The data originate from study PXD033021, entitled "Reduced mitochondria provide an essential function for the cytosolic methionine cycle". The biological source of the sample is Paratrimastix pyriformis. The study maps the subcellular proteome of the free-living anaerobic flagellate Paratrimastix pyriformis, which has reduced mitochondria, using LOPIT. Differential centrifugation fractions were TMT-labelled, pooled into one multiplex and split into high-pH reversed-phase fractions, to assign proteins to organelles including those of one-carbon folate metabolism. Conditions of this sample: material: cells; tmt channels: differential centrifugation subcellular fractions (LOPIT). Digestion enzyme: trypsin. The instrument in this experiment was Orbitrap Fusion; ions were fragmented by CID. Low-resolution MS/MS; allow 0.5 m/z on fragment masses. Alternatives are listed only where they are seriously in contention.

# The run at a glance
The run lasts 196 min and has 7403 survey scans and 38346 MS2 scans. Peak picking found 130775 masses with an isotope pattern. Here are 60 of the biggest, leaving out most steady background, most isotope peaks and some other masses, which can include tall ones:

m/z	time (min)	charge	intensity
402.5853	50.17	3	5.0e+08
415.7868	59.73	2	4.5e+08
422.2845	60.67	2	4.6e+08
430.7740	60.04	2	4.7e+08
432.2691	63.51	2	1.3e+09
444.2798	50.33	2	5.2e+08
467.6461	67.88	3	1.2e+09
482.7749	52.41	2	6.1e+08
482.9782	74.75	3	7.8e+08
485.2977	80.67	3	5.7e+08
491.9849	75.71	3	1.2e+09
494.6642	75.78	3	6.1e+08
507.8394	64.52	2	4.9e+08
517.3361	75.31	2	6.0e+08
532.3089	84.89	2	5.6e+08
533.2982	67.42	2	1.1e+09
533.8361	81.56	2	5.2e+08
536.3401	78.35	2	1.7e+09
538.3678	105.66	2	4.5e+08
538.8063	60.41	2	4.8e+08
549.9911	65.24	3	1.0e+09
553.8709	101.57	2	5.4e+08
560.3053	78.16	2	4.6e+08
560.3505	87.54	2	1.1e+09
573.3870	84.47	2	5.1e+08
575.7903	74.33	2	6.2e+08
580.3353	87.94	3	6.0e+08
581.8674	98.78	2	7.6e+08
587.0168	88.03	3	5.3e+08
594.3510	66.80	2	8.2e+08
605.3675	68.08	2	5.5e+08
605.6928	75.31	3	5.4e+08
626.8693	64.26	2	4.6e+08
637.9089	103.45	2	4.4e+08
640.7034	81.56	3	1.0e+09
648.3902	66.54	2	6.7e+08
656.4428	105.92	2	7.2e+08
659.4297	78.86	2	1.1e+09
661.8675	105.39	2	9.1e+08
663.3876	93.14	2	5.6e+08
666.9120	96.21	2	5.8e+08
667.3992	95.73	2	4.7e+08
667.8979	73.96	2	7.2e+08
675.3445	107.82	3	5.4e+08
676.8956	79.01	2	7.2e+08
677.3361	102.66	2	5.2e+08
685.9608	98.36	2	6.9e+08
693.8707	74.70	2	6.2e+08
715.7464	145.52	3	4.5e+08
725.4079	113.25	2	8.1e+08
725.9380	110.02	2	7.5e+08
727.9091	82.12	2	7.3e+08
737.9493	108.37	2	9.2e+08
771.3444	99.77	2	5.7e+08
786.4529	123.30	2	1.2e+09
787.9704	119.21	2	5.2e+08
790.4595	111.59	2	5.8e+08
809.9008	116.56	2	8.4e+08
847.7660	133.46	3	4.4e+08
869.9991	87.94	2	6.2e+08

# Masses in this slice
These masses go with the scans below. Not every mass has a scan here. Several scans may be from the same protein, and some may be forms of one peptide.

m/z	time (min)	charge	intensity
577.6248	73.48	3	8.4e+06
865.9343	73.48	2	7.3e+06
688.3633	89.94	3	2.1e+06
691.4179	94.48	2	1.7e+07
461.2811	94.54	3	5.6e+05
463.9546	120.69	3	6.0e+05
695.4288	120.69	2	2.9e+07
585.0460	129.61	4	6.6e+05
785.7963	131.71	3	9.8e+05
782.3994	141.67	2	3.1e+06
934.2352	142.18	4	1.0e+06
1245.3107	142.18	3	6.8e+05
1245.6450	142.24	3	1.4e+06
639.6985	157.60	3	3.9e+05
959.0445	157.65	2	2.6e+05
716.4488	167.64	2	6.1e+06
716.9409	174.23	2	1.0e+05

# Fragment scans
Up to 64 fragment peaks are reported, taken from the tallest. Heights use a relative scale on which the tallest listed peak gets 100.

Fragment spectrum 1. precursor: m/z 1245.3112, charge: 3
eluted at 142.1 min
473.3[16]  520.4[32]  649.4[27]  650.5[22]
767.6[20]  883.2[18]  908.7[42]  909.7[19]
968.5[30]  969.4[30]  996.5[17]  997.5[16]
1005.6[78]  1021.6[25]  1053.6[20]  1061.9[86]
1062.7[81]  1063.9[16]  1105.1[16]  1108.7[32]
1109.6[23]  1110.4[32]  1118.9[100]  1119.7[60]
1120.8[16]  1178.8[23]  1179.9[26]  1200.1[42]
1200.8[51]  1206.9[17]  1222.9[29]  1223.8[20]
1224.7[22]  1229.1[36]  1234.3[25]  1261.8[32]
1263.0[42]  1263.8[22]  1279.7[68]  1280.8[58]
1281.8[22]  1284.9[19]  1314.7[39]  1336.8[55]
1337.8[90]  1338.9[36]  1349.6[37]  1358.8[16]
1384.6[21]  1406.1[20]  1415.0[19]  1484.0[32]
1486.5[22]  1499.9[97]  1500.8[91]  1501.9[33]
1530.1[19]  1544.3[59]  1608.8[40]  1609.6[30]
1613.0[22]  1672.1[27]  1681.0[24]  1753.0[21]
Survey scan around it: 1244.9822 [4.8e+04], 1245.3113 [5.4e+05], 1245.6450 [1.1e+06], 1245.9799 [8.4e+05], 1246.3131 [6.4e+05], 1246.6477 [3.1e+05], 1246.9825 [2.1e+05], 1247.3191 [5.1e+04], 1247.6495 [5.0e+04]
Fragment ions: 520.4 [y3 +GSK[+229.1629]]; 649.4 [y4 +E]; 908.7 [y6 +C[+57.0215]V]; 1021.6 [y7 +L]; 1108.7 [y8 +S]; 1222.9 [y9 +N]; 1336.8 [y10 +N]; 1499.9 [y11 +Y]; 1613.0 [y12 +L]; 1179.9 [y18++]; 767.6 [b5]; 968.5 [b7 +NS]; 1178.8 [b9 +PL]; 1279.7 [b10 +T]; 1061.9 [b17++]; 1200.1 [b19++ +LY]; 1261.8 [b10-H2O]; 1358.8 [b11-H2O]; 909.7 [y6 iso1]; 1109.6 [y8 iso1]; 1223.8 [y9 iso1]; 1280.8 [b10 iso1]; 1500.8 [y11 iso1]
Candidates: {"[+229.1629]-ASHIENSPLTPFLDQELLYNNSLC[+57.0215]VEGSK[+229.1629]": "99%"}

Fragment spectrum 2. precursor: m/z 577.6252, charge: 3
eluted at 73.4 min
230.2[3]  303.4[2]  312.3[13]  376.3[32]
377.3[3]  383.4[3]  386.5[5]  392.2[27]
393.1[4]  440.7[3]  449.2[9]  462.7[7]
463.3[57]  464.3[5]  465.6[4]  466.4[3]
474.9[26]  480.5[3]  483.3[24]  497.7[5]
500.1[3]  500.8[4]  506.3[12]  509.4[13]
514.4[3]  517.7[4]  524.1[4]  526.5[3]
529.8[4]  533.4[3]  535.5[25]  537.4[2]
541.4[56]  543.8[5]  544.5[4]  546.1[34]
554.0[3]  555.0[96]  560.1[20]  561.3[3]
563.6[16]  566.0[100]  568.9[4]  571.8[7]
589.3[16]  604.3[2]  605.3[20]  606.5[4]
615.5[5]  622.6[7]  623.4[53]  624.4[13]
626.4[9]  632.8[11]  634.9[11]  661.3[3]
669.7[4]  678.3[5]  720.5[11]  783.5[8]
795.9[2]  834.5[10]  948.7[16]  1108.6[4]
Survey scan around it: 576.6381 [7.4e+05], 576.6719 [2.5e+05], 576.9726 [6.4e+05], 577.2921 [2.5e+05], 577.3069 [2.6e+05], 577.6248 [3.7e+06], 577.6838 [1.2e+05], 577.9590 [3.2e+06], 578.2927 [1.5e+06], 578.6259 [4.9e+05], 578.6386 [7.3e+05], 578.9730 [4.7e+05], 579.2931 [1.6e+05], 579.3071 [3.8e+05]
Fragment ions: 376.3 [y1 +K[+229.1629]]; 463.3 [y2 +S]; 623.4 [y3 +C[+57.0215]]; 312.3 [y3++]; 783.5 [y4 +C[+57.0215]]; 392.2 [y4++]; 449.2 [y5++ +N]; 563.6 [y7++ +DN]; 720.5 [b4]; 834.5 [b5 +N]; 474.9 [b6++ +N]; 1108.6 [b7 +C[+57.0215]]; 555.0 [b7++]; 634.9 [b8++ +C[+57.0215]]; 678.3 [b9++ +S]; 546.1 [b7-H2O++]; 506.3 [y6++ or b2]; 605.3 [b3 or y3-H2O]; 377.3 [y1 iso1]; 464.3 [y2 iso1]; 624.4 [y3 iso1]
Candidates: {"[+229.1629]-YLVDNNC[+57.0215]C[+57.0215]SK[+229.1629]": "99%"}

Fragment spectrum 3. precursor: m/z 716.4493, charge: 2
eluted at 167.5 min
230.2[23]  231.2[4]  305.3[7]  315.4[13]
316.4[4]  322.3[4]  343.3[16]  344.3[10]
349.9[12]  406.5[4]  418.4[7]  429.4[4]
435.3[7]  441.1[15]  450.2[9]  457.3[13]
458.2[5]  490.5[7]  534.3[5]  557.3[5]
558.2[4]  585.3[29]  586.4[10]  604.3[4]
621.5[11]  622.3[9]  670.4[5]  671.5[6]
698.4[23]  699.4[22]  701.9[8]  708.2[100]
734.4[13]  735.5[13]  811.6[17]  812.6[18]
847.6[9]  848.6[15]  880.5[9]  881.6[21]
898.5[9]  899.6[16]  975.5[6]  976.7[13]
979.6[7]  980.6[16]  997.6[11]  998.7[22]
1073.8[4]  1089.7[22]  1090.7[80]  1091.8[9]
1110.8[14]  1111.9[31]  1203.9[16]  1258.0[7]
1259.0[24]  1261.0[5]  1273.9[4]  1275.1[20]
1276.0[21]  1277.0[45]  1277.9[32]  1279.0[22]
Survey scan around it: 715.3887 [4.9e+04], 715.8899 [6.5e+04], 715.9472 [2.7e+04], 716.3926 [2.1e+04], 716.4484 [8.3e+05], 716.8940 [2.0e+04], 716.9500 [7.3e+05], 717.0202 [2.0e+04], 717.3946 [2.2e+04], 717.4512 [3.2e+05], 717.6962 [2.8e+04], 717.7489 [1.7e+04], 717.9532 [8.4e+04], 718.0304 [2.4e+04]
Fragment ions: 322.3 [y2 +FR]; 435.3 [y3 +L]; 534.3 [y4 +V]; 621.5 [y5 +S]; 734.4 [y6 +L]; 847.6 [y7 +I]; 975.5 [y8 +Q]; 1089.7 [y9 +N]; 343.3 [b1 +[+229.1629]-I]; 457.3 [b2 +N]; 585.3 [b3 +Q]; 698.4 [b4 +I]; 811.6 [b5 +L]; 898.5 [b6 +S]; 997.6 [b7 +V]; 1110.8 [b8 +L]; 1258.0 [b9 +F]; 305.3 [y2-NH3]; 418.4 [y3-NH3]; 604.3 [y5-NH3]; 880.5 [b6-H2O]; 881.6 [b6-NH3]; 979.6 [b7-H2O]; 980.6 [b7-NH3]; 315.4 [a1]; 429.4 [a2]; 557.3 [a3]; 670.4 [a4]; 458.2 [b2 iso1]; 586.4 [b3 iso1]
Candidates: {"[+229.1629]-INQILSVLFR": "99%"}

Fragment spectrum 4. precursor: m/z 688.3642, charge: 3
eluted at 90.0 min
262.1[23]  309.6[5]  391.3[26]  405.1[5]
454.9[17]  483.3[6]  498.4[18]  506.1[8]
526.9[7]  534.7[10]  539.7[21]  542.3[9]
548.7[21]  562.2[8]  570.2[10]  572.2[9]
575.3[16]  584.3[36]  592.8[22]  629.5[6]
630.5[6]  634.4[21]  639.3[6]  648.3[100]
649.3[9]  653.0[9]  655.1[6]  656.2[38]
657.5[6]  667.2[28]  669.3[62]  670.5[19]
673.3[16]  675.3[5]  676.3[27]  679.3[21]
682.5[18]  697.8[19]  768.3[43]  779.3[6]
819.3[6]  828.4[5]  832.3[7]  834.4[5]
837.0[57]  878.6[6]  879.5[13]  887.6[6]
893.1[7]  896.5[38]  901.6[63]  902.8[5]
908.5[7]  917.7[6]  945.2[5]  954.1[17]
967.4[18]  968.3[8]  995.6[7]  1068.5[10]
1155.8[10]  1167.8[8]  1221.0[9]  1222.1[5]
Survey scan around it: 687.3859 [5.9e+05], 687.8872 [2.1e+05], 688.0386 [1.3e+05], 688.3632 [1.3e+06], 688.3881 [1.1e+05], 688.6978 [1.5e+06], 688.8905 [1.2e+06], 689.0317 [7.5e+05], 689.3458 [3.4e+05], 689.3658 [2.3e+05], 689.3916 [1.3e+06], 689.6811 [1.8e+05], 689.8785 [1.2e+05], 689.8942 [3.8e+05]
Fragment ions: 262.1 [y2 +SR]; 391.3 [y3 +E]; 506.1 [y4 +D]; 669.3 [y5 +Y]; 768.3 [y6 +V]; 896.5 [y7 +Q]; 967.4 [y8 +A]; 1068.5 [y9 +T]; 534.7 [y9++]; 908.5 [b5]; 454.9 [b5++]; 995.6 [b6 +S]; 498.4 [b6++]; 548.7 [b7++ +T]; 1167.8 [b8 +A]; 584.3 [b8++]; 648.3 [b9++ +Q]; 697.8 [b10++ +V]; 837.0 [b12++ +YD]; 901.6 [b13++ +E]; 945.2 [b14++ +S]; 629.5 [b3-NH3]; 575.3 [b8-H2O++]; 639.3 [b9-H2O++]; 682.5 [prec-H2O+++]; 670.5 [y5 iso1]; 968.3 [y8 iso1]
Candidates: {"[+229.1629]-RFIYVSTAQVYDESR": "99%"}

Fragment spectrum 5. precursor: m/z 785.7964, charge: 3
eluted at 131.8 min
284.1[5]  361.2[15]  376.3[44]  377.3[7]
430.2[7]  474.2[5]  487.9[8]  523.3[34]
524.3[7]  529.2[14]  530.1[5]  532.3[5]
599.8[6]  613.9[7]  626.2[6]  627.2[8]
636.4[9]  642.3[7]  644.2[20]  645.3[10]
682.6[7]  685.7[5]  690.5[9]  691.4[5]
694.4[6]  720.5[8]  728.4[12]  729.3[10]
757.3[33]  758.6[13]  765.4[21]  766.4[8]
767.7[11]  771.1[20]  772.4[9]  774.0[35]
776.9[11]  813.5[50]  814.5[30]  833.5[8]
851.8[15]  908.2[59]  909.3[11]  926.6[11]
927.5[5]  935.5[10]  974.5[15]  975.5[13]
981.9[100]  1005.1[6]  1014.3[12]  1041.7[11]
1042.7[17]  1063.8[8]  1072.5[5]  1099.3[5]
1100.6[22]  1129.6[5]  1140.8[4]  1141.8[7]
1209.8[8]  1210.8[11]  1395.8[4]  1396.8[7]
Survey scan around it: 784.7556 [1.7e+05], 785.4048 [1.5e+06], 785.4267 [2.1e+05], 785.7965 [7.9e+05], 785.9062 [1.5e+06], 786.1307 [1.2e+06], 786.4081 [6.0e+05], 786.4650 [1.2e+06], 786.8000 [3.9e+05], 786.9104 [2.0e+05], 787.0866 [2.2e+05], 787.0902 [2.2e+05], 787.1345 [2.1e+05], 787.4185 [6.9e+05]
Fragment ions: 690.5 [y6]; 1072.5 [y10]; 1129.6 [y11 +G]; 908.2 [y17++]; 1014.3 [y19++ +IV]; 1063.8 [b8]; 613.9 [b9++ +Y]; 642.3 [b10++ +G]; 833.5 [b14++]; 935.5 [b16++ +FG]; 1042.7 [b18++ +LT]; 1005.1 [y19-H2O++]; 1209.8 [b9-NH3]; 926.6 [b16-H2O++]; 772.4 [y7-NH3 or y15-H2O++]; 691.4 [y6 iso1]
Candidates: {"[+229.1629]-VIVRPAVVYGPADVFGLTPR": "70%"}

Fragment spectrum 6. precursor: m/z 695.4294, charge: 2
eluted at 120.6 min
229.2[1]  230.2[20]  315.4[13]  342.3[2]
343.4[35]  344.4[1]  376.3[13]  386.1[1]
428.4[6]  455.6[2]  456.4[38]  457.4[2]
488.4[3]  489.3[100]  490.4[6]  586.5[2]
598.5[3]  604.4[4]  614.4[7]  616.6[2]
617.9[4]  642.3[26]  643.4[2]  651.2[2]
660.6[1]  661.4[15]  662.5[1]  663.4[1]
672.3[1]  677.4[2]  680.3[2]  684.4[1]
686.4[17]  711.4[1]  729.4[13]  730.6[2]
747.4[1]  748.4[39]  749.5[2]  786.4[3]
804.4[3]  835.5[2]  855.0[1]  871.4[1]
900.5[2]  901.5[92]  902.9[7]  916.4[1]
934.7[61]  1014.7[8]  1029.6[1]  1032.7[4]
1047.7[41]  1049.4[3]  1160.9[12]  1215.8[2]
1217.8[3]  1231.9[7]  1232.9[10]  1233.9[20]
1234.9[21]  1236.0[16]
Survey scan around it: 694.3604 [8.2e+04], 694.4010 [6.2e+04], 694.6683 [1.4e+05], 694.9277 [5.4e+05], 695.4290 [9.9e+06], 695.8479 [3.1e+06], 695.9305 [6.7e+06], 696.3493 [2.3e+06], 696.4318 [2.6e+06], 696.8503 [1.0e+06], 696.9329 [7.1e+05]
Fragment ions: 376.3 [y1 +K[+229.1629]]; 489.3 [y2 +L]; 604.4 [y3 +D]; 661.4 [y4 +G]; 748.4 [y5 +S]; 934.7 [y6 +W]; 1047.7 [y7 +L]; 343.4 [b1 +[+229.1629]-L]; 456.4 [b2 +L]; 642.3 [b3 +W]; 729.4 [b4 +S]; 786.4 [b5 +G]; 901.5 [b6 +D]; 1014.7 [b7 +L]; 586.5 [y3-H2O]; 315.4 [a1]; 428.4 [a2]; 614.4 [a3]; 686.4 [prec-H2O++]; 457.4 [b2 iso1]; 490.4 [y2 iso1]; 662.5 [y4 iso1]; 749.5 [y5 iso1]
Candidates: {"[+229.1629]-LLWSGDLK[+229.1629]": "99%"}

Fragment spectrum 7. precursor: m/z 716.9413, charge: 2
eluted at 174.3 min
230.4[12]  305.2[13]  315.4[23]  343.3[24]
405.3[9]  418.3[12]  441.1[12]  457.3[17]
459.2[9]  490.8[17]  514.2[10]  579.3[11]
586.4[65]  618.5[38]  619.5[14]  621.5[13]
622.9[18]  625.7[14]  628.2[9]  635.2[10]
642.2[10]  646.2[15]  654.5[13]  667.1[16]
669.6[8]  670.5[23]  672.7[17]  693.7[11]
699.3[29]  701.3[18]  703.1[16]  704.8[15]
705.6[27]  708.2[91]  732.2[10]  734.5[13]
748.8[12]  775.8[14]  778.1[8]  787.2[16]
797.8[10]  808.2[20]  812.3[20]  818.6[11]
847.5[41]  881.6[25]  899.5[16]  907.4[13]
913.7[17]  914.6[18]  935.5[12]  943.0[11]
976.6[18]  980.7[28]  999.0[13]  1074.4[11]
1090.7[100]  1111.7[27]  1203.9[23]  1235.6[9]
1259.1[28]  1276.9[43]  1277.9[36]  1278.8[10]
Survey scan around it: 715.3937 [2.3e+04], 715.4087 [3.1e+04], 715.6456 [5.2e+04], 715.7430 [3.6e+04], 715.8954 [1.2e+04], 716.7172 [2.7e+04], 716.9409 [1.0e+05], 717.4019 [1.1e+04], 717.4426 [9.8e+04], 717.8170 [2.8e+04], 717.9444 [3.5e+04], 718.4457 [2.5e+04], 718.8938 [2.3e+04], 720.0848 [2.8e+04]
Compared with scan 3, this peptide measures about 0.98 Da heavier. The peaks in common include that scan's b1, b2, y6 and y7.
Fragment ions: 734.5 [y6]; 847.5 [y7 +I]; 976.6 [y8 +Q[+0.9840]]; 1090.7 [y9 +N]; 343.3 [b1 +[+229.1629]-I]; 457.3 [b2 +N]; 586.4 [b3 +Q[+0.9840]]; 699.3 [b4 +I]; 899.5 [b6 +LS]; 1111.7 [b8 +VL]; 881.6 [b6-H2O]; 980.7 [b7-H2O]; 315.4 [a1]; 708.2 [prec-H2O++]
Candidates: {"[+229.1629]-INQ[+0.9840]ILSVLFR": "99%"}

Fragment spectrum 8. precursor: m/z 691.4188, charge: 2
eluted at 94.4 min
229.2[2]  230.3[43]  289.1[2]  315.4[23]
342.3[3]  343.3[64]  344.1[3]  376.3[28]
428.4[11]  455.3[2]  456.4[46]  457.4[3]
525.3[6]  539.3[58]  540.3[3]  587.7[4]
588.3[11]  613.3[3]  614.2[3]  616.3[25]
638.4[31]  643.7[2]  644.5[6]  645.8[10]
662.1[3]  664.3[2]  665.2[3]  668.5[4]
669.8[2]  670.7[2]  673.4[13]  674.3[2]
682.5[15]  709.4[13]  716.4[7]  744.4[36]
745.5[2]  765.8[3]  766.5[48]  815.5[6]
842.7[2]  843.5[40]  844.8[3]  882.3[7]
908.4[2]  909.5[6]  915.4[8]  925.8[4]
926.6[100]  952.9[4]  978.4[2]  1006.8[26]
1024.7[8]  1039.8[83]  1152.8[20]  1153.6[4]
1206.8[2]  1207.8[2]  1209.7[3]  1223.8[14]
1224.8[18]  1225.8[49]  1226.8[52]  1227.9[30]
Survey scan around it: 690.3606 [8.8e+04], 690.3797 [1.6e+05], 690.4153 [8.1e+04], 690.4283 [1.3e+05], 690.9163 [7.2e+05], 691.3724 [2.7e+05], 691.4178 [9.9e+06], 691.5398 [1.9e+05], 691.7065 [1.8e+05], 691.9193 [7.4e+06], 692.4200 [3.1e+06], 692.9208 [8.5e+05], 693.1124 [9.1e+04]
Fragment ions: 376.3 [y1 +K[+229.1629]]; 539.3 [y2 +Y]; 638.4 [y3 +V]; 709.4 [y4 +A]; 766.5 [y5 +G]; 926.6 [y6 +C[+57.0215]]; 1039.8 [y7 +I]; 343.3 [b1 +[+229.1629]-L]; 456.4 [b2 +I]; 616.3 [b3 +C[+57.0215]]; 673.4 [b4 +G]; 744.4 [b5 +A]; 843.5 [b6 +V]; 1006.8 [b7 +Y]; 909.5 [y6-NH3]; 315.4 [a1]; 428.4 [a2]; 588.3 [a3]; 716.4 [a5]; 815.5 [a6]; 682.5 [prec-H2O++]; 457.4 [b2 iso1]; 540.3 [y2 iso1]; 674.3 [b4 iso1]; 745.5 [b5 iso1]
Candidates: {"[+229.1629]-LIC[+57.0215]GAVYK[+229.1629]": "99%"}

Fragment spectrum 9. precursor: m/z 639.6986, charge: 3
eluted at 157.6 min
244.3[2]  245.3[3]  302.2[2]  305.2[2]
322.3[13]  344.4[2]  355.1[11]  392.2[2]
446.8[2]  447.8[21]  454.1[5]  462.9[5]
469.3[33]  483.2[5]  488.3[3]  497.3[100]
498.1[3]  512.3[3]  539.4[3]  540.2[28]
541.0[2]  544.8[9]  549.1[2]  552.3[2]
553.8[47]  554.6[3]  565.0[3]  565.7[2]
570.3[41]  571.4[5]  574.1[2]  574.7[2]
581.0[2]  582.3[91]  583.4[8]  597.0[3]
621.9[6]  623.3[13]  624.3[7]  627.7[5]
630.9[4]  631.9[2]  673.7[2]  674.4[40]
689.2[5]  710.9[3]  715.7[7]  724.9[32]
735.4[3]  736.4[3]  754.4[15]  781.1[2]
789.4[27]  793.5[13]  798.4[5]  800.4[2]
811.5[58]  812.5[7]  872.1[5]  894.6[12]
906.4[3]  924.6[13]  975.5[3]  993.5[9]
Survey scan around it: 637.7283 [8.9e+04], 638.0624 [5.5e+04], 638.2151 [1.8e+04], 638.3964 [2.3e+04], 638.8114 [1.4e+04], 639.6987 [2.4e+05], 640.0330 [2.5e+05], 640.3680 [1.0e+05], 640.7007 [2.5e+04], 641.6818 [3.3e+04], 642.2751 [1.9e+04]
Fragment ions: 322.3 [y2 +FR]; 469.3 [y3 +F]; 570.3 [y4 +T]; 754.4 [y6 +LA]; 811.5 [y7 +G]; 924.6 [y8 +L]; 462.9 [y8++]; 894.6 [b6]; 447.8 [b6++]; 993.5 [b7 +V]; 497.3 [b7++]; 553.8 [b8++ +L]; 582.3 [b9++ +G]; 674.4 [b11++ +LA]; 724.9 [b12++ +T]; 872.1 [b14++ +FF]; 305.2 [y2-NH3]; 552.3 [y4-H2O]; 623.3 [y5-H2O]; 793.5 [y7-H2O]; 544.8 [b8-H2O++]; 789.4 [b13-H2O++]; 571.4 [y4 iso1]; 812.5 [y7 iso1]
Candidates: {"[+229.1629]-NPVPEQVLGLATFFR": "99%"}

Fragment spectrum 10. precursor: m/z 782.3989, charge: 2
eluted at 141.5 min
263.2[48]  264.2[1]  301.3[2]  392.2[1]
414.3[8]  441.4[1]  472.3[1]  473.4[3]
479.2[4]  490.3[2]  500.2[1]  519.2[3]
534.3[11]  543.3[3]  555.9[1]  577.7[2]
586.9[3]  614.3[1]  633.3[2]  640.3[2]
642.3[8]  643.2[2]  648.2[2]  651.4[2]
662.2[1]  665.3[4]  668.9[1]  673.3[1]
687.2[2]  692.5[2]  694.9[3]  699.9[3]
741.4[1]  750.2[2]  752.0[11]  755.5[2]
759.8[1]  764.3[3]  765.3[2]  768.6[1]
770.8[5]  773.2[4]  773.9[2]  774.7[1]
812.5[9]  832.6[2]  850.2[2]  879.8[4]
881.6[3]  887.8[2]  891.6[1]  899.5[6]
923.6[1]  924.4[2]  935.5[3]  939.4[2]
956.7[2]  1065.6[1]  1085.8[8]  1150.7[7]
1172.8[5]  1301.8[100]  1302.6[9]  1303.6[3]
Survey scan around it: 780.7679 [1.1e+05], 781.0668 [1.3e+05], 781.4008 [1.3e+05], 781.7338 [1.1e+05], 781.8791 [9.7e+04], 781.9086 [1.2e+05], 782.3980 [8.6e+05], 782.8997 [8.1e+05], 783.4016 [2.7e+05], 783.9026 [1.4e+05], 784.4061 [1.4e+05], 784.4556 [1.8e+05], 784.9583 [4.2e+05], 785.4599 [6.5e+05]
Fragment ions: 263.2 [y2 +PF]; 392.2 [y3 +E]; 479.2 [y4 +S]; 665.3 [y5 +W]; 924.4 [y8 +TAS]; 1150.7 [y10 +PE]; 414.3 [b2 +[+229.1629]-AI]; 640.3 [b4 +PE]; 812.5 [b6 +TA]; 899.5 [b7 +S]; 1172.8 [b9 +WS]; 1301.8 [b10 +E]; 881.6 [b7-H2O]
Candidates: {"[+229.1629]-AIPETASWSEPF": "99%"}

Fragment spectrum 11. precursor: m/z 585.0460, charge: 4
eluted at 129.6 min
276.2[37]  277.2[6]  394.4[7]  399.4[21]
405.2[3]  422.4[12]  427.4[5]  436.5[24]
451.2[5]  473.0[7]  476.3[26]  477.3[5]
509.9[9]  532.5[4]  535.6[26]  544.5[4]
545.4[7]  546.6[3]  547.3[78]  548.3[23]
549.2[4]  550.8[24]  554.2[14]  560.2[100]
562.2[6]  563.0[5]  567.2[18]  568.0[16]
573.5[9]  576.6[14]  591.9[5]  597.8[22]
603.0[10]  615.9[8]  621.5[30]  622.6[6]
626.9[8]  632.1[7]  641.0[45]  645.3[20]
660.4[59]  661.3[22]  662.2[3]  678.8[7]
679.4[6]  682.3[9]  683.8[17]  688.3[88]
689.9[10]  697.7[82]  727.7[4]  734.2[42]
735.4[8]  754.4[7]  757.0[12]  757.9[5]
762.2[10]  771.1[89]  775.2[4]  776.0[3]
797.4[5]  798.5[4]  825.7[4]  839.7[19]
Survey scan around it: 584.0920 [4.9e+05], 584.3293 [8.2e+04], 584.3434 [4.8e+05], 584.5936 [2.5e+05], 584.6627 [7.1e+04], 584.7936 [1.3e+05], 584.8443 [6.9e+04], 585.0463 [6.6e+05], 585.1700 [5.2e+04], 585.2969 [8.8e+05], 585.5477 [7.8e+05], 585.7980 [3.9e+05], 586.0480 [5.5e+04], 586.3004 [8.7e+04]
Fragment ions: 276.2 [y2 +TR]; 405.2 [y3 +E]; 476.3 [y4 +A]; 547.3 [y5 +A]; 660.4 [y6 +L]; 797.4 [y7 +H]; 399.4 [y7++]; 603.0 [y10++ +FIF]; 535.6 [y13+++ +HFD]; 436.5 [b6++]; 509.9 [b7++ +F]; 567.2 [b8++ +D]; 641.0 [b9++ +F]; 697.7 [b10++ +I]; 771.1 [b11++ +F]; 839.7 [b12++ +H]; 560.2 [b12+++]; 597.8 [b13+++ +L]; 621.5 [b14+++ +A]; 645.3 [b15+++ +A]; 688.3 [b16+++ or b10-H2O++]; 734.2 [b5 or y12++]; 477.3 [y4 iso1]; 548.3 [y5 iso1]; 661.3 [y6 iso1]
Candidates: {"[+229.1629]-AFNGDHFDFIFHLAAETR": "99%"}

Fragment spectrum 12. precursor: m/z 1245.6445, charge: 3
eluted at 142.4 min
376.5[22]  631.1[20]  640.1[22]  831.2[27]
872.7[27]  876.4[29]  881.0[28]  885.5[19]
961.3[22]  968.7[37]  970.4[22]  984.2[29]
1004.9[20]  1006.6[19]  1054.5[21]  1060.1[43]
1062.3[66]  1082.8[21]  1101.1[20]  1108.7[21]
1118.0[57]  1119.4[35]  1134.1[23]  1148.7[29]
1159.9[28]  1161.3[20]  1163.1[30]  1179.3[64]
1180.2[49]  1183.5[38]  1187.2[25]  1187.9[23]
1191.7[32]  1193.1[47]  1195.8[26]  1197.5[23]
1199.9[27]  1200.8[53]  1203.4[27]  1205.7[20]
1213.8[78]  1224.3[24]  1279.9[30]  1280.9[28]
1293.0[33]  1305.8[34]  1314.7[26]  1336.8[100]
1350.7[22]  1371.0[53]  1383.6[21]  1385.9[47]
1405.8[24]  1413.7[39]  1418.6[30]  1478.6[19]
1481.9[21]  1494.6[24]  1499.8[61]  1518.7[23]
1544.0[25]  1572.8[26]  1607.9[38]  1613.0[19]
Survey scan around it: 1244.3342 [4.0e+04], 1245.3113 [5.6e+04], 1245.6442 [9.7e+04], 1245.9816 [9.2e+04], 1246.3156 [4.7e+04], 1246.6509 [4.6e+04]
Fragment ions: 376.5 [y1 +K[+229.1629]]; 1108.7 [y8]; 1336.8 [y10 +NN]; 1499.8 [y11 +Y]; 1613.0 [y12 +L]; 968.7 [b7]; 1279.9 [b10 +PLT]; 1118.0 [b18++]; 1199.9 [b19++ +Y]; 1413.7 [b23++]; 1607.9 [b26++ +C[+57.0215]VE]; 1205.7 [y9-NH3]; 1481.9 [y11-H2O]; 1280.9 [b10 iso1]
Candidates: {"[+229.1629]-ASHIENSPLTPFLDQELLYNNSLC[+57.0215]VEGSK[+229.1629] as its M+1 isotope": "90%"}

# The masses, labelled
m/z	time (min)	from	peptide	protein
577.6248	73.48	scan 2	[+229.1629]-YLVDNNC[+57.0215]C[+57.0215]SK[+229.1629]	NAD-dependent epimerase/dehydratase family protein (A0ABQ8USP5)
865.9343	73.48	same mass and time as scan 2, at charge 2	[+229.1629]-YLVDNNC[+57.0215]C[+57.0215]SK[+229.1629]	NAD-dependent epimerase/dehydratase family protein (A0ABQ8USP5)
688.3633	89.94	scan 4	[+229.1629]-RFIYVSTAQVYDESR	NAD-dependent epimerase/dehydratase family protein (A0ABQ8USP5)
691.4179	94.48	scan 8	[+229.1629]-LIC[+57.0215]GAVYK[+229.1629]	NAD-dependent epimerase/dehydratase family protein (A0ABQ8USP5)
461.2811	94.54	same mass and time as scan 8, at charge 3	[+229.1629]-LIC[+57.0215]GAVYK[+229.1629]	NAD-dependent epimerase/dehydratase family protein (A0ABQ8USP5)
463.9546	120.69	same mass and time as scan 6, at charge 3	[+229.1629]-LLWSGDLK[+229.1629]	NAD-dependent epimerase/dehydratase family protein (A0ABQ8USP5)
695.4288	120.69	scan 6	[+229.1629]-LLWSGDLK[+229.1629]	NAD-dependent epimerase/dehydratase family protein (A0ABQ8USP5)
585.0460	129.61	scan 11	[+229.1629]-AFNGDHFDFIFHLAAETR	NAD-dependent epimerase/dehydratase family protein (A0ABQ8USP5)
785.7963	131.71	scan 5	[+229.1629]-VIVRPAVVYGPADVFGLTPR (uncertain)	NAD-dependent epimerase/dehydratase family protein (A0ABQ8USP5), if the peptide is right
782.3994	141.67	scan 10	[+229.1629]-AIPETASWSEPF	NAD-dependent epimerase/dehydratase family protein (A0ABQ8USP5)
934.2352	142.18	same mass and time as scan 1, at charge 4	[+229.1629]-ASHIENSPLTPFLDQELLYNNSLC[+57.0215]VEGSK[+229.1629]	NAD-dependent epimerase/dehydratase family protein (A0ABQ8USP5)
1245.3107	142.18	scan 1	[+229.1629]-ASHIENSPLTPFLDQELLYNNSLC[+57.0215]VEGSK[+229.1629]	NAD-dependent epimerase/dehydratase family protein (A0ABQ8USP5)
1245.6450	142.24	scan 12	[+229.1629]-ASHIENSPLTPFLDQELLYNNSLC[+57.0215]VEGSK[+229.1629] as its M+1 isotope	NAD-dependent epimerase/dehydratase family protein (A0ABQ8USP5)
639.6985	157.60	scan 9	[+229.1629]-NPVPEQVLGLATFFR	NAD-dependent epimerase/dehydratase family protein (A0ABQ8USP5)
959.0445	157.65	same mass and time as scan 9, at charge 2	[+229.1629]-NPVPEQVLGLATFFR	NAD-dependent epimerase/dehydratase family protein (A0ABQ8USP5)
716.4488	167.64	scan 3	[+229.1629]-INQILSVLFR	NAD-dependent epimerase/dehydratase family protein (A0ABQ8USP5)
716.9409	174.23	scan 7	[+229.1629]-INQ[+0.9840]ILSVLFR	NAD-dependent epimerase/dehydratase family protein (A0ABQ8USP5)

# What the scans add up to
- Scans 1, 2, 3, 4, 6, 7, 8, 9, 10, 11 and 12: 9 peptides of NAD-dependent epimerase/dehydratase family protein (PAPYR_2414, A0ABQ8USP5). These scans cover residues 5555-5564, 5571-5582, 5607-5624, 5654-5668, 5723-5730, 5738-5745, 5784-5793, 5832-5860 and 6290-6304 of its 6895 residues. Scan 5 may belong here too.